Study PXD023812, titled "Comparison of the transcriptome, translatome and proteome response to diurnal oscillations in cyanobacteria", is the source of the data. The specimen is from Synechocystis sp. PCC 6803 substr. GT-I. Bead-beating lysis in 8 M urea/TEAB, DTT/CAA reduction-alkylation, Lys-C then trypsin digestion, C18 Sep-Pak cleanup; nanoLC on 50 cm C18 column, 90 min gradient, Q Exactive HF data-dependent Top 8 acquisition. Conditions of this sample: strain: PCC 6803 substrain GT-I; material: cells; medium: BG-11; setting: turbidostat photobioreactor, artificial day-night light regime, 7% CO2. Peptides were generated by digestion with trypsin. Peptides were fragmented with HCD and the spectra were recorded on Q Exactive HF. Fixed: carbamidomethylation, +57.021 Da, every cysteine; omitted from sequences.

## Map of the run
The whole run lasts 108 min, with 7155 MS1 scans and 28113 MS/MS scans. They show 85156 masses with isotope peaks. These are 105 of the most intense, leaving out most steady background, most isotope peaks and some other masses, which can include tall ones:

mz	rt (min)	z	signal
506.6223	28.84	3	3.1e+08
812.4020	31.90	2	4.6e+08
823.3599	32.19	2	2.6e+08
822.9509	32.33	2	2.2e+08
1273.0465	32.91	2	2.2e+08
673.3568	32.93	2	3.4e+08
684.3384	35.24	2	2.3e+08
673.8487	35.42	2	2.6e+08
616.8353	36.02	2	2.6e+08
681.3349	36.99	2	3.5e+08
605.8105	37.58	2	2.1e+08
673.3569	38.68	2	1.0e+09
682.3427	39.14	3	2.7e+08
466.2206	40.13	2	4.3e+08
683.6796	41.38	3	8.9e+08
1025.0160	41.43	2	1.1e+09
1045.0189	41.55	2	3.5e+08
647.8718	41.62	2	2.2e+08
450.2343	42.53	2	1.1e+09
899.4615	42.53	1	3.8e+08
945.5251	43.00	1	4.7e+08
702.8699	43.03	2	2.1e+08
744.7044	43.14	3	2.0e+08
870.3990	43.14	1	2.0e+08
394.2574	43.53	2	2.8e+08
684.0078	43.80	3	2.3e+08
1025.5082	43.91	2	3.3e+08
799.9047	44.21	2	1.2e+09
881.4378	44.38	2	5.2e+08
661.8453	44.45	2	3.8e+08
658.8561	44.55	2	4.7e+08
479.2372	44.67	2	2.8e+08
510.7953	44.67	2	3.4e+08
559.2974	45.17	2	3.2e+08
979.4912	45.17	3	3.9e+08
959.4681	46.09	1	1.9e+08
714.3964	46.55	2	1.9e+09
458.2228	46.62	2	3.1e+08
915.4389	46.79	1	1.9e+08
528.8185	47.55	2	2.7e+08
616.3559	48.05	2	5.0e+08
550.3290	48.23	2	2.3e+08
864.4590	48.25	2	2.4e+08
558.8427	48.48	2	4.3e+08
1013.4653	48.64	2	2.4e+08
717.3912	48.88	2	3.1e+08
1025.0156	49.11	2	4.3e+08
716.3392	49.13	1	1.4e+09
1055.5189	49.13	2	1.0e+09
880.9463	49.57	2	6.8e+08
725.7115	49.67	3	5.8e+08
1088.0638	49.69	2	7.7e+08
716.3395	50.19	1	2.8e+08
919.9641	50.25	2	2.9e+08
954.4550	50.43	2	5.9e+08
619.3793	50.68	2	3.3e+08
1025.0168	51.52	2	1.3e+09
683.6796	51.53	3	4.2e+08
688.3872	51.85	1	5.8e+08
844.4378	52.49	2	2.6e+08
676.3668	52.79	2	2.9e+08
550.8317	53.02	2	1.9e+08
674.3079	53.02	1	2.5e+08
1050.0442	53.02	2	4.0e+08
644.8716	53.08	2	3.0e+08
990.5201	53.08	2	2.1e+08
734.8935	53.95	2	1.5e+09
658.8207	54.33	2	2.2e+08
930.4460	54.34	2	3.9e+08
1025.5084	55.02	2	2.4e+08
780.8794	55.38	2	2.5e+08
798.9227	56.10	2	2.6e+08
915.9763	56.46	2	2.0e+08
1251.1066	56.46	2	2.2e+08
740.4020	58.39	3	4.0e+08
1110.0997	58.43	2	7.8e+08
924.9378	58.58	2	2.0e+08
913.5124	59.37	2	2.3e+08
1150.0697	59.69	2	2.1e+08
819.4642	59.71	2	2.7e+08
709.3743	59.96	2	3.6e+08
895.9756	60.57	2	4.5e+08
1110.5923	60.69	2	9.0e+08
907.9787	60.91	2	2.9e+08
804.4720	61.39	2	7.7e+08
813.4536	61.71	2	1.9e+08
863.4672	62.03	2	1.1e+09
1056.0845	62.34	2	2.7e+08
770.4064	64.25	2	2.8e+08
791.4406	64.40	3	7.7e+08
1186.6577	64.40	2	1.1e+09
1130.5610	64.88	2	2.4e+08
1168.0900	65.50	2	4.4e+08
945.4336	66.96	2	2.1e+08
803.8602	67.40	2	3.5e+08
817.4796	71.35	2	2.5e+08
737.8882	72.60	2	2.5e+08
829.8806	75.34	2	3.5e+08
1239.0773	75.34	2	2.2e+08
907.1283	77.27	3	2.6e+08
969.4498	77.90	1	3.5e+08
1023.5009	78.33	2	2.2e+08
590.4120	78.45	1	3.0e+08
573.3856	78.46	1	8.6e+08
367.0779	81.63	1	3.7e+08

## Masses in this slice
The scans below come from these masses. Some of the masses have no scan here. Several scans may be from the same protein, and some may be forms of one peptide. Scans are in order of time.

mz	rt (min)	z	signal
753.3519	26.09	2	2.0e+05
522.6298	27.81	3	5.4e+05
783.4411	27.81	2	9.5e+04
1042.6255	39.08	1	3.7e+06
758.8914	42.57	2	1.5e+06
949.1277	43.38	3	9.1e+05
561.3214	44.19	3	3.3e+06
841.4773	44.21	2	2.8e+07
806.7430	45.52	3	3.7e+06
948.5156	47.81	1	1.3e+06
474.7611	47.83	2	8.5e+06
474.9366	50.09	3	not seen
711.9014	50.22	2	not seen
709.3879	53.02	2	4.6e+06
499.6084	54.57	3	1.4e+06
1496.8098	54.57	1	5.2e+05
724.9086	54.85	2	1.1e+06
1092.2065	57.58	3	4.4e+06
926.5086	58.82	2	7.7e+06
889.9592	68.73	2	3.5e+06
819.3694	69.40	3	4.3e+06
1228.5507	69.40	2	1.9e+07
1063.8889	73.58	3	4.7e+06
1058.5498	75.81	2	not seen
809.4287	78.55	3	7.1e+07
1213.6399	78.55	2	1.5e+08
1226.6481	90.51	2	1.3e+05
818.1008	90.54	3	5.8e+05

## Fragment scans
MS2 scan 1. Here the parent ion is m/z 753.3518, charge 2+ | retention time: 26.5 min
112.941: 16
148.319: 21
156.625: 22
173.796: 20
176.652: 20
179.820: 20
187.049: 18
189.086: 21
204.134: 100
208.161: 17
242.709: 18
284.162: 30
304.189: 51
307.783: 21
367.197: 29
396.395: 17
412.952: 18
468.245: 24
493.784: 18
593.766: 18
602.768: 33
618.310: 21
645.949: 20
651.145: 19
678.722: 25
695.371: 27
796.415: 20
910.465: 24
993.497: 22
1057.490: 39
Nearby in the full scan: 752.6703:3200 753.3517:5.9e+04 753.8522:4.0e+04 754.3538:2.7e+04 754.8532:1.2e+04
Fragment matches: 204.134 (y2 +GK), 367.197 (y3 +Y), 468.245 (y4 +T), 695.371 (y6 +VQ), 796.415 (y7 +T), 910.465 (y8 +N), 1057.490 (y9 +M[+15.9949]), 602.768 (y10++ +M[+15.9949]), 189.086 (b2 +TS), 993.497 (y9-CH4SO), 593.766 (y10-H2O++), 284.162 (b3-H2O)
Match: TSIM[+15.9949]M[+15.9949]NTVQTYGK [99%]
Protein: Slr0607 protein (slr0607, P74754)

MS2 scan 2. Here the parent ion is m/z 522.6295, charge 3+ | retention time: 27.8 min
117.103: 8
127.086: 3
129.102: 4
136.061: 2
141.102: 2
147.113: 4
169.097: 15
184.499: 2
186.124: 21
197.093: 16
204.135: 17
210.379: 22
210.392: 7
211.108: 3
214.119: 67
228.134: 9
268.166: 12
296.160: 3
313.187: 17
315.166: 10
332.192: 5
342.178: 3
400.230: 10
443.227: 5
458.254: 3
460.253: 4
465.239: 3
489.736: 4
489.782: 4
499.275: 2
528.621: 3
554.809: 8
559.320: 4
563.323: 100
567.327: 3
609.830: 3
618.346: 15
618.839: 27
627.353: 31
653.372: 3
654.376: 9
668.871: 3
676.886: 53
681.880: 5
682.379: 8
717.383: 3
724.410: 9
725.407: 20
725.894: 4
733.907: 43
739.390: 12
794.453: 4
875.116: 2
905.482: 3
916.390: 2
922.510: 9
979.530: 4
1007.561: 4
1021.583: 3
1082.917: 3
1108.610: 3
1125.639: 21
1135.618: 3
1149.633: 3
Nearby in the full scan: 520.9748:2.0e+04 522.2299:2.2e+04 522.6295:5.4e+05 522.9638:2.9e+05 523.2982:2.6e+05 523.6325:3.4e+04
Fragment matches: 147.113 (y1 +K), 204.135 (y2 +G), 332.192 (y3 +Q), 460.253 (y4 +Q), 559.320 (y5 +V), 458.254 (y8++ +REA), 1125.639 (y10 +PI), 563.323 (y10++), 627.353 (y11++ +Q), 676.886 (y12++ +V), 733.907 (y13++ +N), 214.119 (b2 +VN), 313.187 (b3 +V), 1007.561 (b9), 681.880 (b12++ +VQQ), 129.102 (y1-H2O), 315.166 (y3-NH3), 443.227 (y4-NH3), 1108.610 (y10-NH3), 554.809 (y10-NH3++), 618.346 (y11-H2O++), 618.839 (y11-NH3++), 197.093 (b2-NH3), 296.160 (b3-NH3), 186.124 (a2), 228.134 (internal VQ), 342.178 (internal NVQ), 567.327 (internal PIREA)
Match: VNVQPIREAVQQGK [99%]
Protein: Slr1334 protein (slr1334, P74027)

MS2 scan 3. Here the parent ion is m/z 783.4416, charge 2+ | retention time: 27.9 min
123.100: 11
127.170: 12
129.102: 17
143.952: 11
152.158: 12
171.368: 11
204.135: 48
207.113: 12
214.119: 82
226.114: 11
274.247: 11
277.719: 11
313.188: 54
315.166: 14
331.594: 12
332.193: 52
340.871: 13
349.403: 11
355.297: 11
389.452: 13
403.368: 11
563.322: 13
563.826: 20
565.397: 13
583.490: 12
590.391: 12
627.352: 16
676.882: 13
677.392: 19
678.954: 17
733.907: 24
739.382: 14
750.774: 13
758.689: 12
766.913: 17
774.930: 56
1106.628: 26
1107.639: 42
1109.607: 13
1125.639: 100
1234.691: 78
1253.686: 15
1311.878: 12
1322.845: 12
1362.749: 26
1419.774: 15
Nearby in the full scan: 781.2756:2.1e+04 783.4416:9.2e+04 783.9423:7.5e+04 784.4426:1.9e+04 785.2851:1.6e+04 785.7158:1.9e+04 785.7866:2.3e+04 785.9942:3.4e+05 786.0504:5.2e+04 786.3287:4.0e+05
The same neutral mass as scan 2, in a different charge state and at about the same time. Shared peaks include scan 2's b3, y2, y3, y10, y10++, y11++, y12++ and y13++.
Fragment matches: 204.135 (y2 +GK), 332.193 (y3 +Q), 1125.639 (y10), 563.322 (y10++), 1253.686 (y11 +Q), 627.352 (y11++), 676.882 (y12++ +V), 733.907 (y13++ +N), 214.119 (b2 +VN), 313.188 (b3 +V), 1106.628 (b10), 1234.691 (b11 +Q), 1362.749 (b12 +Q), 1419.774 (b13 +G), 129.102 (y1-H2O), 315.166 (y3-NH3), 774.930 (parent-NH3++)
Match: VNVQPIREAVQQGK [99%]
Protein: Slr1334 protein (slr1334, P74027)

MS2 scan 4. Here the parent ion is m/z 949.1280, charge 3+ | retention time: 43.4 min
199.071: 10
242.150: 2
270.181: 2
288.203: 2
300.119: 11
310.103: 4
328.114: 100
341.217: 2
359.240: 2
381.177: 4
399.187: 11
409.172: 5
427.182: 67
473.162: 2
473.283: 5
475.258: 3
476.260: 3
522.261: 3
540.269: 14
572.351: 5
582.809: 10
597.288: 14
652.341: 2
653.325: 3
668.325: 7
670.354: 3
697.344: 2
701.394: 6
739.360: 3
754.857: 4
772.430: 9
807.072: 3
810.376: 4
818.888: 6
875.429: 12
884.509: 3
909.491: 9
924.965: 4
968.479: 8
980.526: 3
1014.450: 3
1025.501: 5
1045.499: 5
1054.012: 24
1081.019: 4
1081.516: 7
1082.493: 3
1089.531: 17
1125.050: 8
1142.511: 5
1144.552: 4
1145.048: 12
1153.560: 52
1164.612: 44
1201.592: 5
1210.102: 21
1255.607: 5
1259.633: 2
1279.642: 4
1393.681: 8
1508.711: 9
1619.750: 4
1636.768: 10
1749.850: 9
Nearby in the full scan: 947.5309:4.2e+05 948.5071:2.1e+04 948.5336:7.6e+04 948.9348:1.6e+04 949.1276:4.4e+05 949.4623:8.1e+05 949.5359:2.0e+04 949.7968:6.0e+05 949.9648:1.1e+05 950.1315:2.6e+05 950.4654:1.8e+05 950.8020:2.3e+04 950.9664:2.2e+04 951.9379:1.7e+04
Fragment matches: 288.203 (y2 +IR), 359.240 (y3 +A), 473.283 (y4 +N), 572.351 (y5 +V), 701.394 (y6 +E), 772.430 (y7 +A), 909.491 (y8 +H), 980.526 (y9 +A), 1164.612 (y11 +PS), 582.809 (y11++), 1279.642 (y12 +D), 1393.681 (y13 +N), 697.344 (y13++), 1508.711 (y14 +D), 754.857 (y14++), 1636.768 (y15 +Q), 818.888 (y15++), 1749.850 (y16 +I), 875.429 (y16++), 924.965 (y17++ +V), 968.479 (y18++ +S), 1025.501 (y19++ +N), 1054.012 (y20++ +G), 1089.531 (y21++ +A), 1125.050 (y22++ +A), 1153.560 (y23++ +G), 1210.102 (y24++ +I), 1259.633 (y25++ +V), 199.071 (b2 +[+26.0157]-DG), 328.114 (b3 +E), 427.182 (b4 +V), 540.269 (b5 +I), 597.288 (b6 +G), 668.325 (b7 +A), 739.360 (b8 +A), 1619.750 (y15-NH3), 810.376 (y15-NH3++), 1045.499 (y20-NH3++), 1081.019 (y21-NH3++), 1144.552 (y23-H2O++), 1145.048 (y23-NH3++), 1201.592 (y24-NH3++), 310.103 (b3-H2O), 409.172 (b4-H2O), 522.261 (b5-H2O), 300.119 (a3), 399.187 (a4), 242.150 (internal IQ), 270.181 (internal VIG), 341.217 (internal VIQ), 473.162 (internal QDND), 1081.516 (y21-NH3++ isotope)
Match: [+26.0157]-DGEVIGAAGNSVIQDNDPSAHAEVNAIR [85%]
Protein: Sll0051 protein (sll0051, Q55162)

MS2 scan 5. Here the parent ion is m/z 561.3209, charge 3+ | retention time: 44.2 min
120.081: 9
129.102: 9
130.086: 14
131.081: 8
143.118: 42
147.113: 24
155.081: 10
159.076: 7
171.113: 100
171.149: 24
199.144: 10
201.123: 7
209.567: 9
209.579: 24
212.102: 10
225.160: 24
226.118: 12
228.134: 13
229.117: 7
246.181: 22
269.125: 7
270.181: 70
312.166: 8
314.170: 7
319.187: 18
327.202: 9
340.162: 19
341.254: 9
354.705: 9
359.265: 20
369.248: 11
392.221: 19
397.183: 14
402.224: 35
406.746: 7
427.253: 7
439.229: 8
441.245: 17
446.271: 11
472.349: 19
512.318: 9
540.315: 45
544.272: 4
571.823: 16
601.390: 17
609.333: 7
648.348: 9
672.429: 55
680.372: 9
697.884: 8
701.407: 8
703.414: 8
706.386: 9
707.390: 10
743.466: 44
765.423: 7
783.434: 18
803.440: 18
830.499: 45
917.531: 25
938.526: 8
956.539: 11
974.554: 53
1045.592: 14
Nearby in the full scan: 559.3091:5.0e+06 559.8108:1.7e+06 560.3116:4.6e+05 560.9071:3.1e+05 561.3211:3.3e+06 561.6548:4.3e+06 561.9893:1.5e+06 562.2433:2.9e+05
Fragment matches: 147.113 (y1 +K), 246.181 (y2 +V), 359.265 (y3 +L), 472.349 (y4 +I), 601.390 (y5 +E), 672.429 (y6 +A), 743.466 (y7 +A), 830.499 (y8 +S), 917.531 (y9 +S), 974.554 (y10 +G), 1045.592 (y11 +A), 571.823 (y12++ +P), 171.113 (b2 +VA), 270.181 (b3 +V), 369.248 (b4 +V), 540.315 (b7 +GGG), 765.423 (b10 +PAG), 129.102 (y1-H2O), 130.086 (y1-NH3), 341.254 (y3-H2O), 406.746 (y8-H2O++), 956.539 (y10-H2O), 648.348 (y15-H2O++), 697.884 (y16-H2O++), 783.434 (y18-NH3++), 143.118 (a2), 512.318 (a7), 131.081 (internal SA-CO), 155.081 (internal GP), 159.076 (internal SA), 171.149 (internal VV-CO), 199.144 (internal VV), 212.102 (internal GGP), 226.118 (internal GPA), 269.125 (internal GGGP), 314.170 (internal AEI), 327.202 (internal AVVG), 427.253 (internal AEIL)
Match: VAVVGGGPAGSSAAEILVK [99%]
Protein: Geranylgeranyl diphosphate reductase (chlP, Q55087)

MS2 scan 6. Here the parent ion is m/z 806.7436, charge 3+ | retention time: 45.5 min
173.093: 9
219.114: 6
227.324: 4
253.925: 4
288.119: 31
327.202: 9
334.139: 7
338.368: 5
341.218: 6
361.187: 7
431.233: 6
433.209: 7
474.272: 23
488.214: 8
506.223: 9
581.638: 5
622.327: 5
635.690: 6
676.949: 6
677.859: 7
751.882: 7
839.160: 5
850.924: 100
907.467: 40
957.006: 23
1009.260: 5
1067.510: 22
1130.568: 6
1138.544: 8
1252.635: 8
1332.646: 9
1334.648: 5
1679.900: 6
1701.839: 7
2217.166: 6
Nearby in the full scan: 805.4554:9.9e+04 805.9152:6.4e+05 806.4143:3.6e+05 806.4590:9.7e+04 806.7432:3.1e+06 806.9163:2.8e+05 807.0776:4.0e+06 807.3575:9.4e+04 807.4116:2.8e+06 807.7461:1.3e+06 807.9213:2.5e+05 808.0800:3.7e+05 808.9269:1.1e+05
Fragment matches: 1130.568 (y10), 1332.646 (y12 +SD), 751.882 (y14++ +GI), 850.924 (y16++ +PT), 907.467 (y17++ +I), 957.006 (y18++ +V), 173.093 (b2 +TA), 288.119 (b3 +D), 506.223 (b5 +FA), 488.214 (b5-H2O), 219.114 (internal FA), 334.139 (internal ADF), 433.209 (internal DFAV)
Match: TADFAVIPTGISDQSGDRPELTK [90%]
Protein: Slr0907 protein (slr0907, Q55374)

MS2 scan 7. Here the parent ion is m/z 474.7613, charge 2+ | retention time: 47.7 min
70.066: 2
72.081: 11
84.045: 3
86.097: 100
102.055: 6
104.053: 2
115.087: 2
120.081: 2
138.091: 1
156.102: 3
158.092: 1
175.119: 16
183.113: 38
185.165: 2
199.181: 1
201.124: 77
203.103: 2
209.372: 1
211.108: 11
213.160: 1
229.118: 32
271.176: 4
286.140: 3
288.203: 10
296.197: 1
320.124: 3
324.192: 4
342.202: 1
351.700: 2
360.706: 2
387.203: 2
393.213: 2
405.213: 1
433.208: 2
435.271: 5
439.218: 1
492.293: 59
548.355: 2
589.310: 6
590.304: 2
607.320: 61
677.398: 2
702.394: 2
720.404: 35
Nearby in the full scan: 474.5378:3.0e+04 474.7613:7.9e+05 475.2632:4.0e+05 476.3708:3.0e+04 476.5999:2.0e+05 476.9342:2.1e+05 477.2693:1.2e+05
Fragment matches: 175.119 (y1 +R), 288.203 (y2 +L), 435.271 (y3 +F), 492.293 (y4 +G), 607.320 (y5 +D), 720.404 (y6 +L), 360.706 (y6++), 229.118 (b2 +EV), 342.202 (b3 +L), 158.092 (y1-NH3), 271.176 (y2-NH3), 589.310 (y5-H2O), 702.394 (y6-H2O), 351.700 (y6-H2O++), 211.108 (b2-H2O), 324.192 (b3-H2O), 439.218 (b4-H2O), 102.055 (a1), 201.124 (a2), 185.165 (internal VL-CO), 213.160 (internal VL), 286.140 (internal LDG), 320.124 (internal DGF), 433.208 (internal LDGF), 72.081 (imm V), 84.045 (imm E-H2O), 86.097 (imm L/I), 120.081 (imm F)
Match: EVLDGFLR [99%]
Protein: Geranylgeranyl diphosphate reductase (chlP, Q55087)

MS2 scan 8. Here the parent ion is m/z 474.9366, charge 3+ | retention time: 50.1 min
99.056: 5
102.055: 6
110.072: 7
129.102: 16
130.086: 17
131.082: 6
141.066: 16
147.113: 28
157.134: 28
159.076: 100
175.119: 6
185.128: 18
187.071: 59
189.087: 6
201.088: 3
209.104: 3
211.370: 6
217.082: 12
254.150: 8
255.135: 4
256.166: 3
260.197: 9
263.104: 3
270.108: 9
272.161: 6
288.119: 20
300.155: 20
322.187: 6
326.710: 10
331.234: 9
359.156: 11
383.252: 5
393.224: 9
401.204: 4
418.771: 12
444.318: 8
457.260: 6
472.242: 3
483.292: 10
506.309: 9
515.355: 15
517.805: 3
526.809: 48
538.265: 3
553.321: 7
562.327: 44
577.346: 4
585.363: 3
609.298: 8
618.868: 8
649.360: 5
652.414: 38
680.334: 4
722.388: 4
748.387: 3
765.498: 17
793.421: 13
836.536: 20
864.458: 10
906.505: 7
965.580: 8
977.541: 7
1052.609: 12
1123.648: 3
Fragment matches: 147.113 (y1 +K), 260.197 (y2 +L), 331.234 (y3 +A), 444.318 (y4 +L), 515.355 (y5 +A), 652.414 (y6 +H), 326.710 (y6++), 765.498 (y7 +I), 383.252 (y7++), 836.536 (y8 +A), 418.771 (y8++), 965.580 (y9 +E), 483.292 (y9++), 1052.609 (y10 +S), 526.809 (y10++), 1123.648 (y11 +A), 562.327 (y11++), 618.868 (y12++ +L), 187.071 (b2 +DA), 300.155 (b3 +L), 129.102 (y1-H2O), 130.086 (y1-NH3), 517.805 (y10-H2O++), 553.321 (y11-H2O++), 159.076 (a2), 272.161 (a3), 157.134 (internal AL-CO), 185.128 (internal AL), 189.087 (internal SE-CO), 201.088 (internal EA), 209.104 (internal HA), 217.082 (internal SE), 256.166 (internal ALA), 270.108 (internal ASE-H2O), 288.119 (internal ASE), 322.187 (internal AIH), 359.156 (internal ASEA), 393.224 (internal AIHA), 401.204 (internal LASE), 102.055 (imm E), 110.072 (imm H)
Match: DALASEAIHALALK [99%]
Protein: Uncharacterized protein ssr3122 (ssr3122, P73055)

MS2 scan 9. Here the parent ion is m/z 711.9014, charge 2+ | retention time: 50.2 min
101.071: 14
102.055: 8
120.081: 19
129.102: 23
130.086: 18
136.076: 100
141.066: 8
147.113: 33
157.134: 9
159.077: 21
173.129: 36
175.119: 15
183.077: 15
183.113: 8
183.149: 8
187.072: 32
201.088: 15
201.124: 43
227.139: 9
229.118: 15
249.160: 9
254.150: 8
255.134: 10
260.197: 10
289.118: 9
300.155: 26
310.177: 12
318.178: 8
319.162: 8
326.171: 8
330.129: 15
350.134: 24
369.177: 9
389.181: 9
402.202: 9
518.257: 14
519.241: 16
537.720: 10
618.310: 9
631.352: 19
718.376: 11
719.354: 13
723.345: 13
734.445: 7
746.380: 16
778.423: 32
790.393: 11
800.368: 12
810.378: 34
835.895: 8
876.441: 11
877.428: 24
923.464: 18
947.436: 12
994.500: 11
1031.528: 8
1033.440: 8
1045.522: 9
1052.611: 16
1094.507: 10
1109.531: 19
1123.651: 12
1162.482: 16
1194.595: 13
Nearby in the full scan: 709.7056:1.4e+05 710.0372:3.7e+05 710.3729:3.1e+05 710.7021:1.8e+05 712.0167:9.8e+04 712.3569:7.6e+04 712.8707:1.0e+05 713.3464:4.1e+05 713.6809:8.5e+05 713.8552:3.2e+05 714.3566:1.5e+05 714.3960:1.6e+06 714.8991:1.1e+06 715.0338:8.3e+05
Same neutral mass as scan 8, at another charge and at about the same time. The peaks in common include scan 8's b2, b3, y1, y2, y10 and y11.
Fragment matches: 147.113 (y1 +K), 260.197 (y2 +L), 1052.611 (y10), 1123.651 (y11 +A), 187.072 (b2 +DA), 300.155 (b3 +L), 129.102 (y1-H2O), 130.086 (y1-NH3), 159.077 (a2), 102.055 (imm E)
Match: DALASEAIHALALK [90%]
Protein: Uncharacterized protein ssr3122 (ssr3122, P73055)

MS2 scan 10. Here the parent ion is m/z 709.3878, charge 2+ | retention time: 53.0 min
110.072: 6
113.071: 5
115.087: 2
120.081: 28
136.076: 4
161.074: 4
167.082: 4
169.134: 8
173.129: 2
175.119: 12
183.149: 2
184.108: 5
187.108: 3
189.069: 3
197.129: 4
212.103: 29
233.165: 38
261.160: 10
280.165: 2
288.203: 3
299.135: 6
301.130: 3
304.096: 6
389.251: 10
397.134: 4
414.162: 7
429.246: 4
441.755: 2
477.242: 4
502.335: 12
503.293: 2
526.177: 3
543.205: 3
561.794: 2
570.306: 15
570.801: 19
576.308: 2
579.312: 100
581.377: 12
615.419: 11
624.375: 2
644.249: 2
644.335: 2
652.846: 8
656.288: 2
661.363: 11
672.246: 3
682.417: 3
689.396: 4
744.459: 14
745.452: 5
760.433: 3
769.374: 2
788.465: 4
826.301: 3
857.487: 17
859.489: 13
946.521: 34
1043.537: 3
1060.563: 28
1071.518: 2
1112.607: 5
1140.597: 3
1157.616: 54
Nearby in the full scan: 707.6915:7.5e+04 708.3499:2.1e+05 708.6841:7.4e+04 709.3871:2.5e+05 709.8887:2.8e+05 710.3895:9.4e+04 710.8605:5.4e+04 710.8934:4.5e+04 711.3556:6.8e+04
Fragment matches: 175.119 (y1 +R), 288.203 (y2 +I), 389.251 (y3 +T), 502.335 (y4 +L), 615.419 (y5 +L), 744.459 (y6 +E), 859.489 (y7 +D), 946.521 (y8 +S), 1060.563 (y9 +N), 1157.616 (y10 +P), 579.312 (y10++), 652.846 (y11++ +F), 261.160 (b2 +LF), 1043.537 (y9-NH3), 1140.597 (y10-NH3), 570.306 (y10-H2O++), 570.801 (y10-NH3++), 644.335 (y11-NH3++), 233.165 (a2), 184.108 (internal PN-CO), 212.103 (internal PN), 299.135 (internal PNS), 414.162 (internal PNSD), 543.205 (internal PNSDE), 656.288 (internal PNSDEL), 120.081 (imm F)
Match: LFPNSDELLTIR [99%]
Protein: Slr0907 protein (slr0907, Q55374)

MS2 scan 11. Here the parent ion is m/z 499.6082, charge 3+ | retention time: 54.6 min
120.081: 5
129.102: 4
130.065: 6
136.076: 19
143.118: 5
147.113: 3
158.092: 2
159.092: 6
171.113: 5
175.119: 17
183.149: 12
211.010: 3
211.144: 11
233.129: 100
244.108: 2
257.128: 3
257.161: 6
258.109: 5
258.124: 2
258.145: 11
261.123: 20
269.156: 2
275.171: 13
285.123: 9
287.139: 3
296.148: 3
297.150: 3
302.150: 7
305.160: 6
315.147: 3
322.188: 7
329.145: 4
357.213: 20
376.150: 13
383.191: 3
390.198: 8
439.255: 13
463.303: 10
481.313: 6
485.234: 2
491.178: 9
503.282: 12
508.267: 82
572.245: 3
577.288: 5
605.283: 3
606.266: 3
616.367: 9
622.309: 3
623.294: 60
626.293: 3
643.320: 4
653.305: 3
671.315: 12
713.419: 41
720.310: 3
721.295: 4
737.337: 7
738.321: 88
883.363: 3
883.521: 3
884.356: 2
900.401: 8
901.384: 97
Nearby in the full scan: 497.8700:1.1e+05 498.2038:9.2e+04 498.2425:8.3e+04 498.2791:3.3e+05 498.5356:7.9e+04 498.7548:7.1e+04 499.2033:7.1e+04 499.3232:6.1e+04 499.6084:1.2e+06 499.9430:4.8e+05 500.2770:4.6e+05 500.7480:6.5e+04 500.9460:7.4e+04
Fragment matches: 147.113 (y1 +K), 275.171 (y2 +Q), 390.198 (y3 +D), 503.282 (y4 +I), 616.367 (y5 +L), 713.419 (y6 +P), 357.213 (y6++), 883.521 (y8 +GL), 171.113 (b2 +VA), 671.315 (b7), 129.102 (y1-H2O), 257.161 (y2-H2O), 258.145 (y2-NH3), 653.305 (b7-H2O), 143.118 (a2), 643.320 (a7), 159.092 (imm W)
Match: VAGEAWGLPLIDQK [99%]
Protein: Slr1853 protein (slr1853, P73604)

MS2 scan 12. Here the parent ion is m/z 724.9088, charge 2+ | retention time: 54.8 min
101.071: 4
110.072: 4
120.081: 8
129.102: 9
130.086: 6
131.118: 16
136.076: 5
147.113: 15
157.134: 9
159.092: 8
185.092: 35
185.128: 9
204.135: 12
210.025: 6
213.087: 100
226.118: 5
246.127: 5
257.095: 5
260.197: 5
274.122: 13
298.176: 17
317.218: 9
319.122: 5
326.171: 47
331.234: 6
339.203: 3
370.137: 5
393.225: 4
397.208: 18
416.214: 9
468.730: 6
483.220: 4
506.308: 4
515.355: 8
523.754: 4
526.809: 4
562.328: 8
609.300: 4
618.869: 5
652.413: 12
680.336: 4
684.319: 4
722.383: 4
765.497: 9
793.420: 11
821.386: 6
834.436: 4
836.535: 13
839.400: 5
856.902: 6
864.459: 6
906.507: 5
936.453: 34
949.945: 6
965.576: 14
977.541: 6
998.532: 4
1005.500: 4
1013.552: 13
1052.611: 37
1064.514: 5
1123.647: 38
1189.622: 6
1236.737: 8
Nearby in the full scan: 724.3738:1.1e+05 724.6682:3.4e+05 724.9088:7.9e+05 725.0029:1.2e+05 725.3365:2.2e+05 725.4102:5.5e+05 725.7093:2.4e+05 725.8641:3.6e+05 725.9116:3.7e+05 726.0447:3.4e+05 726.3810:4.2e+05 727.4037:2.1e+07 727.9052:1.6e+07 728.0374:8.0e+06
Against scan 9, this peptide measures about 26.01 Da heavier. Shared peaks include that scan's y1, y2, y10 and y11. Moved by the same mass: scan 9's b2 to 213.087, b3 to 326.171.
Fragment matches: 147.113 (y1 +K), 260.197 (y2 +L), 331.234 (y3 +A), 515.355 (y5 +AL), 652.413 (y6 +H), 765.497 (y7 +I), 836.535 (y8 +A), 965.576 (y9 +E), 1052.611 (y10 +S), 526.809 (y10++), 1123.647 (y11 +A), 562.328 (y11++), 1236.737 (y12 +L), 618.869 (y12++), 213.087 (b2 +[+26.0157]-DA), 326.171 (b3 +L), 397.208 (b4 +A), 684.319 (b7 +SEA), 1005.500 (b10 +IHA), 1189.622 (b12 +LA), 129.102 (y1-H2O), 130.086 (y1-NH3), 185.092 (a2), 298.176 (a3), 157.134 (internal AL-CO), 185.128 (internal AL), 393.225 (internal AIHA), 110.072 (imm H)
Match: [+26.0157]-DALASEAIHALALK [80%]
Protein: Uncharacterized protein ssr3122 (ssr3122, P73055), if the peptide is right

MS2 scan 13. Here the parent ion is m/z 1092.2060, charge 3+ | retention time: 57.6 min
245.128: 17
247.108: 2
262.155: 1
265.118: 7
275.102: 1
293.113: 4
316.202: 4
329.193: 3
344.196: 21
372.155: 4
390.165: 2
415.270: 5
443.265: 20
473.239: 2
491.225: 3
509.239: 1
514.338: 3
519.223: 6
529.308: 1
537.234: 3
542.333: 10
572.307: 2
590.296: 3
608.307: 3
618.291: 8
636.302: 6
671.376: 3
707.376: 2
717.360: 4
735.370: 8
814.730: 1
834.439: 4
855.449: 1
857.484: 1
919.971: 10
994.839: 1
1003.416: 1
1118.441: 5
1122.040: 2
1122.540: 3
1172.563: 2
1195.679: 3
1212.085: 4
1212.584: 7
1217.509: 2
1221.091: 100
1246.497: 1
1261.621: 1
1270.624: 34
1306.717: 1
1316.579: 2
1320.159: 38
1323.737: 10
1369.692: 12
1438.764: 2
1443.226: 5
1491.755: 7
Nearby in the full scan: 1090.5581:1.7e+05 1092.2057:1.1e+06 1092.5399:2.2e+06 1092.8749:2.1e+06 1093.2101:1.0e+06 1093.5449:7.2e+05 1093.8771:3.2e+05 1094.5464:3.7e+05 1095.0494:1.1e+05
Fragment matches: 329.193 (y3 +PGR), 529.308 (y5 +SL), 857.484 (y8 +SQL), 1195.679 (y11 +PQL), 1323.737 (y12 +Q), 1438.764 (y13 +D), 855.449 (y15++ +RD), 919.971 (y16++ +E), 1122.040 (y20++), 1172.563 (y21++ +T), 1221.091 (y22++ +P), 1270.624 (y23++ +V), 1320.159 (y24++ +V), 1369.692 (y25++ +V), 1443.226 (y26++ +F), 1491.755 (y27++ +P), 994.839 (y27+++), 293.113 (b2 +EY), 390.165 (b3 +P), 537.234 (b4 +F), 636.302 (b5 +V), 735.370 (b6 +V), 834.439 (b7 +V), 1306.717 (y12-NH3), 1212.085 (y22-H2O++), 1212.584 (y22-NH3++), 1261.621 (y23-H2O++), 275.102 (b2-H2O), 372.155 (b3-H2O), 519.223 (b4-H2O), 618.291 (b5-H2O), 717.360 (b6-H2O), 265.118 (a2), 509.239 (a4), 608.307 (a5), 707.376 (a6), 245.128 (internal PF), 344.196 (internal PFV), 443.265 (internal PFVV), 542.333 (internal PFVVV), 1122.540 (y20++ isotope)
Match: EYPFVVVPTGTMDERDDQPQLSQLSLPGR [99%]
Protein: Slr0907 protein (slr0907, Q55374)

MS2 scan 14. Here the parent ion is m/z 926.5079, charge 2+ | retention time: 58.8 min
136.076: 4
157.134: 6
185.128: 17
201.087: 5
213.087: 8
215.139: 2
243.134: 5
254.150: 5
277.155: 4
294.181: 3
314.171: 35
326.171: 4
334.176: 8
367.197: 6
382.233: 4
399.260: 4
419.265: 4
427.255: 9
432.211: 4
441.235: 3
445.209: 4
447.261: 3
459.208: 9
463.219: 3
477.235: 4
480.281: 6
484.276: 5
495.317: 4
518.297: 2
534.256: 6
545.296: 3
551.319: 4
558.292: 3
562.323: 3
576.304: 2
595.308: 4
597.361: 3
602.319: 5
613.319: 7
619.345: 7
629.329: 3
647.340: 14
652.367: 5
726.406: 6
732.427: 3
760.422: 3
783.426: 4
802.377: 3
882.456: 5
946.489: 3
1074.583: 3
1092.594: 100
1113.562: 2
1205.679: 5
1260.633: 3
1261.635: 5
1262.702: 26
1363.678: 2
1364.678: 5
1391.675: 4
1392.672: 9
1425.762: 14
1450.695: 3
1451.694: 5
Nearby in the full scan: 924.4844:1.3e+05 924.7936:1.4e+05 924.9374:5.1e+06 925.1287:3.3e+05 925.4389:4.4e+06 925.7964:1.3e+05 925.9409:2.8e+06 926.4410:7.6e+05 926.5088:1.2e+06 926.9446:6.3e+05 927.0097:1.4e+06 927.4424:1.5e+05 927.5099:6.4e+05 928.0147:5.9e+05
Fragment matches: 367.197 (y3 +GYK), 480.281 (y4 +I), 551.319 (y5 +A), 652.367 (y6 +T), 882.456 (y8 +TE), 1092.594 (y10 +PL), 1205.679 (y11 +I), 1262.702 (y12 +G), 1425.762 (y13 +Y), 185.128 (b2 +LA), 314.171 (b3 +E), 427.255 (b4 +L), 647.340 (b6 +YG), 760.422 (b7 +I), 1074.583 (y10-H2O), 629.329 (b6-H2O), 157.134 (a2), 399.260 (a4), 619.345 (a6), 732.427 (a7), 201.087 (internal AE), 215.139 (internal LT), 243.134 (internal EL), 277.155 (internal LY), 334.176 (internal LYG), 441.235 (internal PLTE), 447.261 (internal LYGI), 463.219 (internal ELYG), 477.235 (internal AELY), 613.319 (internal PLTETA), 136.076 (imm Y)
Match: LAELYGIPLTETAIGYK [99%]
Protein: Slr1334 protein (slr1334, P74027)

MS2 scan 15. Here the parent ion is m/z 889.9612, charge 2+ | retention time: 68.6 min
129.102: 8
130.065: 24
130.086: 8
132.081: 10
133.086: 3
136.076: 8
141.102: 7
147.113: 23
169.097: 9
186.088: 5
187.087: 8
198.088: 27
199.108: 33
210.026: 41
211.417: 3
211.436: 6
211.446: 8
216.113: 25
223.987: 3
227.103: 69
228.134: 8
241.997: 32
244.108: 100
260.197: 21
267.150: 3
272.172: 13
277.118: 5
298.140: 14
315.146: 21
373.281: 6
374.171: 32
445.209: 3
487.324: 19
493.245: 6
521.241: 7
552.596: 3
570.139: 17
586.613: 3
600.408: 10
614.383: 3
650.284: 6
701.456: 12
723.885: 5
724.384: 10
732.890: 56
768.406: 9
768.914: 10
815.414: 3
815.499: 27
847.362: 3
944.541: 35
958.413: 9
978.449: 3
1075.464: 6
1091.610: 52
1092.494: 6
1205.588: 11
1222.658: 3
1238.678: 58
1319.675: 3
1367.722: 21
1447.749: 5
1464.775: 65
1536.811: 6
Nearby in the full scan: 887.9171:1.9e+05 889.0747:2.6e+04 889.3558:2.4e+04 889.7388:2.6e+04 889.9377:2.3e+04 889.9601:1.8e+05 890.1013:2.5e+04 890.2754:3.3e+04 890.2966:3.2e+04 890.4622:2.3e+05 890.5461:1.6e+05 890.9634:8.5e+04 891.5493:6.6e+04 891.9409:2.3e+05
Fragment matches: 147.113 (y1 +K), 260.197 (y2 +L), 373.281 (y3 +I), 487.324 (y4 +N), 600.408 (y5 +L), 701.456 (y6 +T), 815.499 (y7 +N), 944.541 (y8 +E), 1091.610 (y9 +F), 1238.678 (y10 +F), 1367.722 (y11 +E), 1464.775 (y12 +P), 732.890 (y12++), 768.406 (y13++ +A), 244.108 (b2 +GW), 315.146 (b3 +A), 129.102 (y1-H2O), 130.086 (y1-NH3), 1447.749 (y12-NH3), 723.885 (y12-H2O++), 724.384 (y12-NH3++), 216.113 (a2), 141.102 (internal AP-CO), 169.097 (internal AP), 199.108 (internal PE-CO), 227.103 (internal PE), 228.134 (internal LN), 277.118 (internal EF), 298.140 (internal APE), 374.171 (internal PEF), 445.209 (internal APEF), 521.241 (internal PEFF), 650.284 (internal PEFFE), 768.914 (y13++ isotope)
Match: GWAPEFFENTLNILK [99%]
Protein: Sll1174 protein (sll1174, P74190)

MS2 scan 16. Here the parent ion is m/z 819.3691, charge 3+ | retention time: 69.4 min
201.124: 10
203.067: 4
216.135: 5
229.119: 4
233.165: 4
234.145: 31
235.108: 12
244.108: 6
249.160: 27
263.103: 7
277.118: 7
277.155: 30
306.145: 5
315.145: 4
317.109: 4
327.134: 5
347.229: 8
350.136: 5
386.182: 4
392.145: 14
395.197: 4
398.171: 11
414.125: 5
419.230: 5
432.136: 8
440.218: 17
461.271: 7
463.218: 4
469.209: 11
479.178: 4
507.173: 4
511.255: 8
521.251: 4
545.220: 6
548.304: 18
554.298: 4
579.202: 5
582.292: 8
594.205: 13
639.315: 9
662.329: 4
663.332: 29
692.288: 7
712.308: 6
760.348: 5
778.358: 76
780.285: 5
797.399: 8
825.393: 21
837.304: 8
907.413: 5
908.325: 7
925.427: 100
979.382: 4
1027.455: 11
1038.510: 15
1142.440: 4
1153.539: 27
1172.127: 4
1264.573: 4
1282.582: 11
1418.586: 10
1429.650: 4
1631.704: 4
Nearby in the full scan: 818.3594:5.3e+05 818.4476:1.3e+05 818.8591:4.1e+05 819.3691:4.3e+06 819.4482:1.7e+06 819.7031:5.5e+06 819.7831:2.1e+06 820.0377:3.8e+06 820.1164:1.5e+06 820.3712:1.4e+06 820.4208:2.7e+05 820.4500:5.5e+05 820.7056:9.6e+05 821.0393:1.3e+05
Fragment matches: 234.145 (y2 +SK), 347.229 (y3 +I), 461.271 (y4 +N), 548.304 (y5 +S), 663.332 (y6 +D), 778.358 (y7 +D), 925.427 (y8 +F), 463.218 (y8++), 1038.510 (y9 +L), 1153.539 (y10 +D), 1282.582 (y11 +E), 1429.650 (y12 +F), 1631.704 (y14 +SD), 277.155 (b2 +IY), 440.218 (b3 +Y), 511.255 (b4 +A), 582.292 (b5 +A), 639.315 (b6 +G), 825.393 (b7 +W), 1027.455 (b9 +SD), 1418.586 (b12 +FED), 216.135 (y2-H2O), 760.348 (y7-H2O), 907.413 (y8-H2O), 1264.573 (y11-H2O), 249.160 (a2), 554.298 (a5), 797.399 (a7), 201.124 (internal IS), 203.067 (internal SD), 229.119 (internal DL), 235.108 (internal YA), 244.108 (internal GW), 263.103 (internal DF), 277.118 (internal FE), 306.145 (internal YAA), 315.145 (internal AGW), 317.109 (internal DSN), 327.134 (internal YY), 350.136 (internal SDF), 386.182 (internal AAGW), 392.145 (internal DFE), 398.171 (internal YYA), 432.136 (internal DDSN), 469.209 (internal YYAA), 479.178 (internal SDFE), 507.173 (internal DFED)
Match: IYYAAGWSDFEDLFDDSNISK [99%]
Protein: Sll0051 protein (sll0051, Q55162)

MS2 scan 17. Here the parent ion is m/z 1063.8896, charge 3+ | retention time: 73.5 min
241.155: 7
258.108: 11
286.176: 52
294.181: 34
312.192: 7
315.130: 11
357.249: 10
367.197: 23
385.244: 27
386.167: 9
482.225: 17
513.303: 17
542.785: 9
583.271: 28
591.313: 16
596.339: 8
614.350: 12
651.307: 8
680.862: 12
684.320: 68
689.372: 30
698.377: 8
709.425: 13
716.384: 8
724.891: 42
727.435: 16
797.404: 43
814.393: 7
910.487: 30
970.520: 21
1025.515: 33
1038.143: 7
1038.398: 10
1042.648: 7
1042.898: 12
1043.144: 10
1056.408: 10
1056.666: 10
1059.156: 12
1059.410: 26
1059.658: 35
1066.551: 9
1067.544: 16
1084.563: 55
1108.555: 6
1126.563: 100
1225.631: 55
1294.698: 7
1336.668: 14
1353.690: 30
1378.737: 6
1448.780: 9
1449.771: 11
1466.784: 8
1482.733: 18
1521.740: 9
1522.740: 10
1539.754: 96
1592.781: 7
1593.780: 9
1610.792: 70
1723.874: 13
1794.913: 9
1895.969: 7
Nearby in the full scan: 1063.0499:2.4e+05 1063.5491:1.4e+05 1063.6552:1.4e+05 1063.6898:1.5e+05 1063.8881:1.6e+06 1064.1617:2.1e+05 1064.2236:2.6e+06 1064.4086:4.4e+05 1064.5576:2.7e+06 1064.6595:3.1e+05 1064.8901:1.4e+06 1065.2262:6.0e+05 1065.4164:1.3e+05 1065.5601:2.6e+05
Fragment matches: 367.197 (y3 +GYK), 482.225 (y4 +D), 583.271 (y5 +T), 684.320 (y6 +T), 797.404 (y7 +L), 910.487 (y8 +L), 1025.515 (y9 +D), 1126.563 (y10 +T), 1225.631 (y11 +V), 1353.690 (y12 +Q), 1482.733 (y13 +E), 1539.754 (y14 +G), 1610.792 (y15 +A), 1723.874 (y16 +I), 1794.913 (y17 +A), 1895.969 (y18 +T), 286.176 (b3 +TAL), 385.244 (b4 +V), 513.303 (b5 +Q), 614.350 (b6 +T), 727.435 (b7 +L), 970.520 (b9 +NE), 1084.563 (b10 +N), 1294.698 (b12 +PL), 1466.784 (b14 +TA), 1108.555 (y10-H2O), 1336.668 (y12-NH3), 1521.740 (y14-H2O), 1522.740 (y14-NH3), 1592.781 (y15-H2O), 596.339 (b6-H2O), 709.425 (b7-H2O), 1066.551 (b10-H2O), 1067.544 (b10-NH3), 1448.780 (b14-H2O), 1449.771 (b14-NH3), 357.249 (a4), 258.108 (internal EQ), 294.181 (internal PLT-H2O), 312.192 (internal PLT), 315.130 (internal GEQ), 386.167 (internal AGEQ), 1593.780 (y15-H2O isotope)
Match: TALVQTLNENPLTAIAGEQVTDLLTTDGYK [99%]
Protein: Slr1334 protein (slr1334, P74027)

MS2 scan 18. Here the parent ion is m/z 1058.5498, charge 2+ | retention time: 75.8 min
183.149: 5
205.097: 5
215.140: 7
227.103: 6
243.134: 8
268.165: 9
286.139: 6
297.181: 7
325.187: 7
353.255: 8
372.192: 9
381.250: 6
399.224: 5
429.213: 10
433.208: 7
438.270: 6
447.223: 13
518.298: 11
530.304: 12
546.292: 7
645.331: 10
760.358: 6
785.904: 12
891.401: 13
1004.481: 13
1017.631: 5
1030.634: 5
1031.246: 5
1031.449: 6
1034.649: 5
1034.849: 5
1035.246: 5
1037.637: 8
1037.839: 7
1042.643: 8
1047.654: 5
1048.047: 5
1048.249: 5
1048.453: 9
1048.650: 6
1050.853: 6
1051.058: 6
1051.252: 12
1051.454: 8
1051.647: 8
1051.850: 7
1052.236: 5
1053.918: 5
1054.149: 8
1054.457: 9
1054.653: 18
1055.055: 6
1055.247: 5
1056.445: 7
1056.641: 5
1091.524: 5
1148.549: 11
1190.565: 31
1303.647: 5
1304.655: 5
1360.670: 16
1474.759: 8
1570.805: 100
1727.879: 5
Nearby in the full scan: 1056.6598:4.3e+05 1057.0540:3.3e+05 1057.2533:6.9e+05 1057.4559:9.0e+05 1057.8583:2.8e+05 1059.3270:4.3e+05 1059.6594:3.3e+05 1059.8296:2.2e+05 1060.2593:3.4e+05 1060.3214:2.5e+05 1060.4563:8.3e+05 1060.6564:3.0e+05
Fragment matches: 530.304 (y4), 645.331 (y5 +D), 760.358 (y6 +D), 891.401 (y7 +M), 1004.481 (y8 +I), 1190.565 (y9 +W), 1303.647 (y10 +I), 1360.670 (y11 +G), 1570.805 (y13 +PL), 785.904 (y13++), 243.134 (b2 +EL), 447.223 (b4 +FG), 546.292 (b5 +V), 372.192 (b3-H2O), 429.213 (b4-H2O), 215.140 (a2), 518.298 (a5), 205.097 (internal FG), 268.165 (internal PLG), 381.250 (internal PLGI), 1304.655 (y10 isotope)
Match: ELFGVPLGIWIMDDQNIR [99%]
Protein: Slr0907 protein (slr0907, Q55374)

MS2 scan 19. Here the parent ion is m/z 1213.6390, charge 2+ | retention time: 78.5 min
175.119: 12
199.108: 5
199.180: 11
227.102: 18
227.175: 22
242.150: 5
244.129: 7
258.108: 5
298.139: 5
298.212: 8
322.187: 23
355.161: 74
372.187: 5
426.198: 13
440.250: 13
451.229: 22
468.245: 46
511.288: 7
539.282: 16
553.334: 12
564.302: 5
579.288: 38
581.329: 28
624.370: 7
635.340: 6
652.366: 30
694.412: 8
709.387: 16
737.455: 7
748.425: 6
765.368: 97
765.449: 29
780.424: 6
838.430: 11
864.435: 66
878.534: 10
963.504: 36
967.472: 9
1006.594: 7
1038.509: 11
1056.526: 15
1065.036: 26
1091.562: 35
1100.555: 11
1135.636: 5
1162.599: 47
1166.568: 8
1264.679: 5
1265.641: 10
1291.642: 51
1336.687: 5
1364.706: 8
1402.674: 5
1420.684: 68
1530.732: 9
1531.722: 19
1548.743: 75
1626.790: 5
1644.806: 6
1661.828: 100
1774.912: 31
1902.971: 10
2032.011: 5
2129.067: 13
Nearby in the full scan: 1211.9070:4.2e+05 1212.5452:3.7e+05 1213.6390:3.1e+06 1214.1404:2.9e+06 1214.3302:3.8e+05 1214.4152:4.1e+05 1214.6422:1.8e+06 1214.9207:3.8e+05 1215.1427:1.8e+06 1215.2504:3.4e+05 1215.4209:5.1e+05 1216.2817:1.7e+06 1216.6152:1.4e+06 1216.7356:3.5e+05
Fragment matches: 175.119 (y1 +R), 322.187 (y2 +F), 451.229 (y3 +E), 579.288 (y4 +Q), 765.368 (y5 +W), 864.435 (y6 +V), 963.504 (y7 +V), 1091.562 (y8 +Q), 1162.599 (y9 +A), 1291.642 (y10 +E), 1420.684 (y11 +E), 1548.743 (y12 +Q), 1661.828 (y13 +L), 1774.912 (y14 +I), 1902.971 (y15 +Q), 2032.011 (y16 +E), 2129.067 (y17 +P), 1065.036 (y17++), 1100.555 (y18++ +A), 227.175 (b2 +LL), 298.212 (b3 +A), 652.366 (b6 +PEQ), 765.449 (b7 +I), 878.534 (b8 +L), 1006.594 (b9 +Q), 1135.636 (b10 +E), 1264.679 (b11 +E), 1402.674 (y11-H2O), 1530.732 (y12-H2O), 1531.722 (y12-NH3), 1644.806 (y13-NH3), 1056.526 (y17-NH3++), 635.340 (b6-NH3), 748.425 (b7-NH3), 199.180 (a2), 624.370 (a6), 737.455 (a7), 199.108 (internal PE-CO), 227.102 (internal PE), 242.150 (internal QI), 258.108 (internal EQ), 298.139 (internal APE), 355.161 (internal PEQ), 426.198 (internal APEQ), 468.245 (internal PEQI), 581.329 (internal PEQIL), 709.387 (internal PEQILQ)
Match: LLAPEQILQEEAQVVWQEFR [99%]
Protein: Sll0051 protein (sll0051, Q55162)

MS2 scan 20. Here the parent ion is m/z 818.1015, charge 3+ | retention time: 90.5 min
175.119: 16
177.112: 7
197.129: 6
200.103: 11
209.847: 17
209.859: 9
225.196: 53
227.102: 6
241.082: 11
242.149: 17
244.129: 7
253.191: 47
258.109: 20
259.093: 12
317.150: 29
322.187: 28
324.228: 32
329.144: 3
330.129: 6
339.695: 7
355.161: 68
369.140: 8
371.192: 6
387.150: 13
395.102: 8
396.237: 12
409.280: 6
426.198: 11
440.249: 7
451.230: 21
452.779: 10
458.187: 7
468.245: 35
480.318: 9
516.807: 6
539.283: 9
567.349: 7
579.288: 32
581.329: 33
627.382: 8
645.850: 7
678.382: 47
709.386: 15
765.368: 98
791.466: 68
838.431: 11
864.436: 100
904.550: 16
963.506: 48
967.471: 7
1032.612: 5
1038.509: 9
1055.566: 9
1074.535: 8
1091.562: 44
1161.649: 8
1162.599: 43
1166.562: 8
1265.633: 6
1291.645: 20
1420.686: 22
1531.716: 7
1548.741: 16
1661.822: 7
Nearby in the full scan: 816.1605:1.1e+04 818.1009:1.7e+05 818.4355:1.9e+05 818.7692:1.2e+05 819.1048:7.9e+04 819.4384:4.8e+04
Fragment matches: 175.119 (y1 +R), 322.187 (y2 +F), 451.230 (y3 +E), 579.288 (y4 +Q), 765.368 (y5 +W), 864.436 (y6 +V), 963.506 (y7 +V), 1091.562 (y8 +Q), 1162.599 (y9 +A), 1291.645 (y10 +E), 1420.686 (y11 +E), 1548.741 (y12 +Q), 1661.822 (y13 +L), 253.191 (b2 +[+26.0157]-LL), 324.228 (b3 +A), 678.382 (b6 +PEQ), 791.466 (b7 +I), 904.550 (b8 +L), 1032.612 (b9 +Q), 1161.649 (b10 +E), 1074.535 (y8-NH3), 1531.716 (y12-NH3), 225.196 (a2), 200.103 (internal AQ), 227.102 (internal PE), 241.082 (internal EE-H2O), 242.149 (internal QI), 258.109 (internal EQ), 259.093 (internal EE), 329.144 (internal EAQ), 330.129 (internal EEA), 355.161 (internal PEQ), 369.140 (internal QEE-H2O), 371.192 (internal EQI), 387.150 (internal QEE), 426.198 (internal APEQ), 458.187 (internal QEEA), 468.245 (internal PEQI), 581.329 (internal PEQIL), 709.386 (internal PEQILQ)
Match: [+26.0157]-LLAPEQILQEEAQVVWQEFR [35%]
Protein: Sll0051 protein (sll0051, Q55162), if the peptide is right

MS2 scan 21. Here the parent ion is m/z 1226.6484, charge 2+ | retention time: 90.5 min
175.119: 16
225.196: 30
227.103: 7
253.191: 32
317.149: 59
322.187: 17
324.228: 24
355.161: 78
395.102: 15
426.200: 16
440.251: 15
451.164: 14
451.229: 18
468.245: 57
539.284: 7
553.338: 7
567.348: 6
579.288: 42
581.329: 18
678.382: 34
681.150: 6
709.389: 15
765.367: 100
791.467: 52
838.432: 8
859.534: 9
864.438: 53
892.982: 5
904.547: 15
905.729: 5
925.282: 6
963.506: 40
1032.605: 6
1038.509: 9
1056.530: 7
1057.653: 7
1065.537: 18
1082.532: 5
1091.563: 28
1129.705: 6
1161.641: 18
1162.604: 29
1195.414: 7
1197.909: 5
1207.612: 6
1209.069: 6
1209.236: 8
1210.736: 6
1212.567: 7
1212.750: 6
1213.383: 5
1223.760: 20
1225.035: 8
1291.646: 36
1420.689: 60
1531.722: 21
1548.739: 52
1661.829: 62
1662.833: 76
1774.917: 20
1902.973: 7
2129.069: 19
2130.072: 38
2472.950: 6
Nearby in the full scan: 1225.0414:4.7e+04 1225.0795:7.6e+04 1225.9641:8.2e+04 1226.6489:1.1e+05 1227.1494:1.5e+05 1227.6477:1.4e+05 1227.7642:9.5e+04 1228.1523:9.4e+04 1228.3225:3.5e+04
Relative to scan 19, the neutral mass is about 26.02 Da heavier. The peaks in common include that scan's y9, y10, y11, y12, y13, y14, y15 and y17. Moved by the same mass: that scan's b2 to 253.191, b3 to 324.228, b6 to 678.382, b7 to 791.467, b8 to 904.547.
Fragment matches: 175.119 (y1 +R), 322.187 (y2 +F), 451.229 (y3 +E), 579.288 (y4 +Q), 765.367 (y5 +W), 864.438 (y6 +V), 963.506 (y7 +V), 1091.563 (y8 +Q), 1162.604 (y9 +A), 1291.646 (y10 +E), 1420.689 (y11 +E), 1548.739 (y12 +Q), 1661.829 (y13 +L), 1774.917 (y14 +I), 1902.973 (y15 +Q), 2129.069 (y17 +PE), 253.191 (b2 +[+26.0157]-LL), 324.228 (b3 +A), 678.382 (b6 +PEQ), 791.467 (b7 +I), 904.547 (b8 +L), 1032.605 (b9 +Q), 1161.641 (b10 +E), 1531.722 (y12-NH3), 1056.530 (y17-NH3++), 225.196 (a2), 227.103 (internal PE), 355.161 (internal PEQ), 426.200 (internal APEQ), 468.245 (internal PEQI), 581.329 (internal PEQIL), 709.389 (internal PEQILQ), 1662.833 (y13 isotope), 2130.072 (y17 isotope)
Match: [+26.0157]-LLAPEQILQEEAQVVWQEFR [65%]
Protein: Sll0051 protein (sll0051, Q55162), if the peptide is right

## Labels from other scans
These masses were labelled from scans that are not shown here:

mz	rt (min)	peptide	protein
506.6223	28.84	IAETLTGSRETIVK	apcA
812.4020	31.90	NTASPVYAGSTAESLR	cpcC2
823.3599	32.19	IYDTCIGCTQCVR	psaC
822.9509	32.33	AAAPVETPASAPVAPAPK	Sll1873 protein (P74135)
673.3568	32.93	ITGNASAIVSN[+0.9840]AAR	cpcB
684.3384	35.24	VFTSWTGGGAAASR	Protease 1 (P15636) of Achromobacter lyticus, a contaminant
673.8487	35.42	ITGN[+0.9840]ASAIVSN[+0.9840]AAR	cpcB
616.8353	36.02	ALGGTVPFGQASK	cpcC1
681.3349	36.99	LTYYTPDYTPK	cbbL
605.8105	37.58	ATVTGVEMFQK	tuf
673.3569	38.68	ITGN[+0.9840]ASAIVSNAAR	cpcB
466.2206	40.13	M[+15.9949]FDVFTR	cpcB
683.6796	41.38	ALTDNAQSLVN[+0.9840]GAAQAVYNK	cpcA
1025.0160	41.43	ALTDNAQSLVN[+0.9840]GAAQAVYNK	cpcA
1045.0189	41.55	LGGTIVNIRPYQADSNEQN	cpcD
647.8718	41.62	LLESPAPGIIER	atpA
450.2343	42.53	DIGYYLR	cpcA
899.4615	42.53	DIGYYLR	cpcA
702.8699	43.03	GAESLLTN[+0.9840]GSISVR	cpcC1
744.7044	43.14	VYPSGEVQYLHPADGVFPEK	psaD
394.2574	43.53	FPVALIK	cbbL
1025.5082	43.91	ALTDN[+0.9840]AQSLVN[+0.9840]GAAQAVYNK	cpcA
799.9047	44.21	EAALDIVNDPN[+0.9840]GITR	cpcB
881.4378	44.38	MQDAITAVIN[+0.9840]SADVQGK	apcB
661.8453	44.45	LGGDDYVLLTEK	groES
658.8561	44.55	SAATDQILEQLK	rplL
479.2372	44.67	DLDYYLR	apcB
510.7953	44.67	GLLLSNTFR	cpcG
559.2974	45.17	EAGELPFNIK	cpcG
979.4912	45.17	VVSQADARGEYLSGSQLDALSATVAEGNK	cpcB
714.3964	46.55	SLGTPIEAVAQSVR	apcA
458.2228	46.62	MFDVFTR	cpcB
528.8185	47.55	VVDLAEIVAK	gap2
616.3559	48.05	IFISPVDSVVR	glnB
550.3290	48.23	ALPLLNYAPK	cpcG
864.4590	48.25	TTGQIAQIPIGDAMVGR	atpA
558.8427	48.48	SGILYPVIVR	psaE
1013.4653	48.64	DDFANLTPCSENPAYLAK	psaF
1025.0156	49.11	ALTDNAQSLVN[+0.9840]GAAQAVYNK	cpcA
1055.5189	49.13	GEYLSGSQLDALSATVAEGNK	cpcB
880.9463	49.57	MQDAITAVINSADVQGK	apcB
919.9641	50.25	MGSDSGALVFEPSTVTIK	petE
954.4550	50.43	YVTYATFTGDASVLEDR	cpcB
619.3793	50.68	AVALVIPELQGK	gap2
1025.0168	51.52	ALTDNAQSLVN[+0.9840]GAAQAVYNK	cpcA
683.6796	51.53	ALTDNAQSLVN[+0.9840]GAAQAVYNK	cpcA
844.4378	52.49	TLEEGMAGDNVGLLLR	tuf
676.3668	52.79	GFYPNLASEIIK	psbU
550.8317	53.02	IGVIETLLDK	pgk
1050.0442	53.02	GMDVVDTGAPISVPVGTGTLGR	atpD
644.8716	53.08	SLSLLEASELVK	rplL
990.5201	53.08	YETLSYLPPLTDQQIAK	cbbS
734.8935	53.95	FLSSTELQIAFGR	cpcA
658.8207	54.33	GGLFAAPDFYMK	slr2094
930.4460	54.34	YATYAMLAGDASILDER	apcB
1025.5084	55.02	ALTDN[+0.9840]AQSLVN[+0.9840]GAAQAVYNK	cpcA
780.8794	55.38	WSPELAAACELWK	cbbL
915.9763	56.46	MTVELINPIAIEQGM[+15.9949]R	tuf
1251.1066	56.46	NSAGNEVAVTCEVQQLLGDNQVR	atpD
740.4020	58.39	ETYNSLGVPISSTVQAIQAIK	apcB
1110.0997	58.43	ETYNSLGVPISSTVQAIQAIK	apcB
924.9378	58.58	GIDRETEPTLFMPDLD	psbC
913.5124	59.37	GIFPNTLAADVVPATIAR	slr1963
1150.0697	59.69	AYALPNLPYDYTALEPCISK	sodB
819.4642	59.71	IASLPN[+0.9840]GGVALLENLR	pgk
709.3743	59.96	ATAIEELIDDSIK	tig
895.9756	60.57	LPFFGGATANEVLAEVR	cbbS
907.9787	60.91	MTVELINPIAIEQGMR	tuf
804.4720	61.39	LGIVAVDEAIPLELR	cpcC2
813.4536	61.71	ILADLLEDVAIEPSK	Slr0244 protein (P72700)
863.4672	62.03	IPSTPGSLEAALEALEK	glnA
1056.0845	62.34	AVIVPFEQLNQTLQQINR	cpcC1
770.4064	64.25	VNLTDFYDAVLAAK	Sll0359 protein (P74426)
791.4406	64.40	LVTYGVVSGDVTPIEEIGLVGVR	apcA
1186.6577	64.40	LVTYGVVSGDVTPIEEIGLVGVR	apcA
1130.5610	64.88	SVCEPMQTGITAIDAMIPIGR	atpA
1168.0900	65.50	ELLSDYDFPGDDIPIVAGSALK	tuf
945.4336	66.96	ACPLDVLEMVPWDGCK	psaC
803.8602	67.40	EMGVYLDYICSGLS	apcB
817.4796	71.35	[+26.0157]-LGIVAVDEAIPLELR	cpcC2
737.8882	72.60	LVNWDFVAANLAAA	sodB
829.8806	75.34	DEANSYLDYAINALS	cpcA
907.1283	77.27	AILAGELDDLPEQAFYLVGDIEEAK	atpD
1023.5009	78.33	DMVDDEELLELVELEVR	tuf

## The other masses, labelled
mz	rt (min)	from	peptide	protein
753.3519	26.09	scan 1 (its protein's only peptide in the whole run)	TSIM[+15.9949]M[+15.9949]NTVQTYGK	Slr0607 protein (P74754) (rests on one peptide)
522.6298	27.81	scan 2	VNVQPIREAVQQGK	Slr1334 protein (P74027)
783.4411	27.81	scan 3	VNVQPIREAVQQGK	Slr1334 protein (P74027)
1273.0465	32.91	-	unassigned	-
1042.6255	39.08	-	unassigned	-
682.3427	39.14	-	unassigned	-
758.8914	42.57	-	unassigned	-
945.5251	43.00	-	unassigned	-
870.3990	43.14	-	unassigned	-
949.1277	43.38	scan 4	[+26.0157]-DGEVIGAAGNSVIQDNDPSAHAEVNAIR	Sll0051 protein (Q55162)
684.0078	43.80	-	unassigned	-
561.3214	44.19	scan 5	VAVVGGGPAGSSAAEILVK	chlP
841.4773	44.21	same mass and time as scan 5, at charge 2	VAVVGGGPAGSSAAEILVK	chlP
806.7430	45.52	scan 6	TADFAVIPTGISDQSGDRPELTK	Slr0907 protein (Q55374)
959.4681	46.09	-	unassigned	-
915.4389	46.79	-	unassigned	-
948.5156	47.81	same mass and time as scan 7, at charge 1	EVLDGFLR	chlP
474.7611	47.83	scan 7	EVLDGFLR	chlP
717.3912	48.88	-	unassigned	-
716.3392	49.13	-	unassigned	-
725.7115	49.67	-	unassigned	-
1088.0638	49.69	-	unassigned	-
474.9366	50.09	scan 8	DALASEAIHALALK	ssr3122
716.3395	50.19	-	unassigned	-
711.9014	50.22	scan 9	DALASEAIHALALK	ssr3122
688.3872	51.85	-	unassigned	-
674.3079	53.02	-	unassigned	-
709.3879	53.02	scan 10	LFPNSDELLTIR	Slr0907 protein (Q55374)
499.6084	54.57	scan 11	VAGEAWGLPLIDQK	Slr1853 protein (P73604)
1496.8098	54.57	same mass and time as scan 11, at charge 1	VAGEAWGLPLIDQK	Slr1853 protein (P73604)
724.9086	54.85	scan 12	[+26.0157]-DALASEAIHALALK (uncertain)	ssr3122, if the peptide is right
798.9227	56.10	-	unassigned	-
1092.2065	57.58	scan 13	EYPFVVVPTGTMDERDDQPQLSQLSLPGR	Slr0907 protein (Q55374)
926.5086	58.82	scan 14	LAELYGIPLTETAIGYK	Slr1334 protein (P74027)
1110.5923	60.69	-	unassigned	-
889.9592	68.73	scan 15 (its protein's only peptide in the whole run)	GWAPEFFENTLNILK	Sll1174 protein (P74190) (rests on one peptide)
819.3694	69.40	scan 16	IYYAAGWSDFEDLFDDSNISK	Sll0051 protein (Q55162)
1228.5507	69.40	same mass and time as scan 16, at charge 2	IYYAAGWSDFEDLFDDSNISK	Sll0051 protein (Q55162)
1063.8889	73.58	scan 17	TALVQTLNENPLTAIAGEQVTDLLTTDGYK	Slr1334 protein (P74027)
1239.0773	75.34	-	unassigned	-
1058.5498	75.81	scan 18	ELFGVPLGIWIMDDQNIR	Slr0907 protein (Q55374)
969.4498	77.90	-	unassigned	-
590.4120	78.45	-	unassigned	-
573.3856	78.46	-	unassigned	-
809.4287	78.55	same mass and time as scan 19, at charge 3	LLAPEQILQEEAQVVWQEFR	Sll0051 protein (Q55162)
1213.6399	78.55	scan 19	LLAPEQILQEEAQVVWQEFR	Sll0051 protein (Q55162)
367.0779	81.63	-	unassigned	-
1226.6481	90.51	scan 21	[+26.0157]-LLAPEQILQEEAQVVWQEFR (uncertain)	Sll0051 protein (Q55162), if the peptide is right
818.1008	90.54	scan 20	[+26.0157]-LLAPEQILQEEAQVVWQEFR (only a guess)	Sll0051 protein (Q55162), if the peptide is right

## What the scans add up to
- Scans 2, 3, 14 and 17: 3 peptides of Slr1334 protein (slr1334, P74027). These scans cover residues 171-184, 308-324 and 405-434 of its 490 residues.
- Scans 4, 16 and 19: 3 peptides of Sll0051 protein (sll0051, Q55162). These scans cover residues 37-64, 102-122 and 132-151 of its 159 residues. Scans 20 and 21 may belong here too.
- Scans 5 and 7: 2 peptides of Geranylgeranyl diphosphate reductase (chlP, Q55087). These scans cover residues 5-23 and 95-102 of its 407 residues.
- Scans 6, 10, 13 and 18: 4 peptides of Slr0907 protein (slr0907, Q55374). These scans cover residues 53-64, 274-296, 497-514 and 647-675 of its 1014 residues.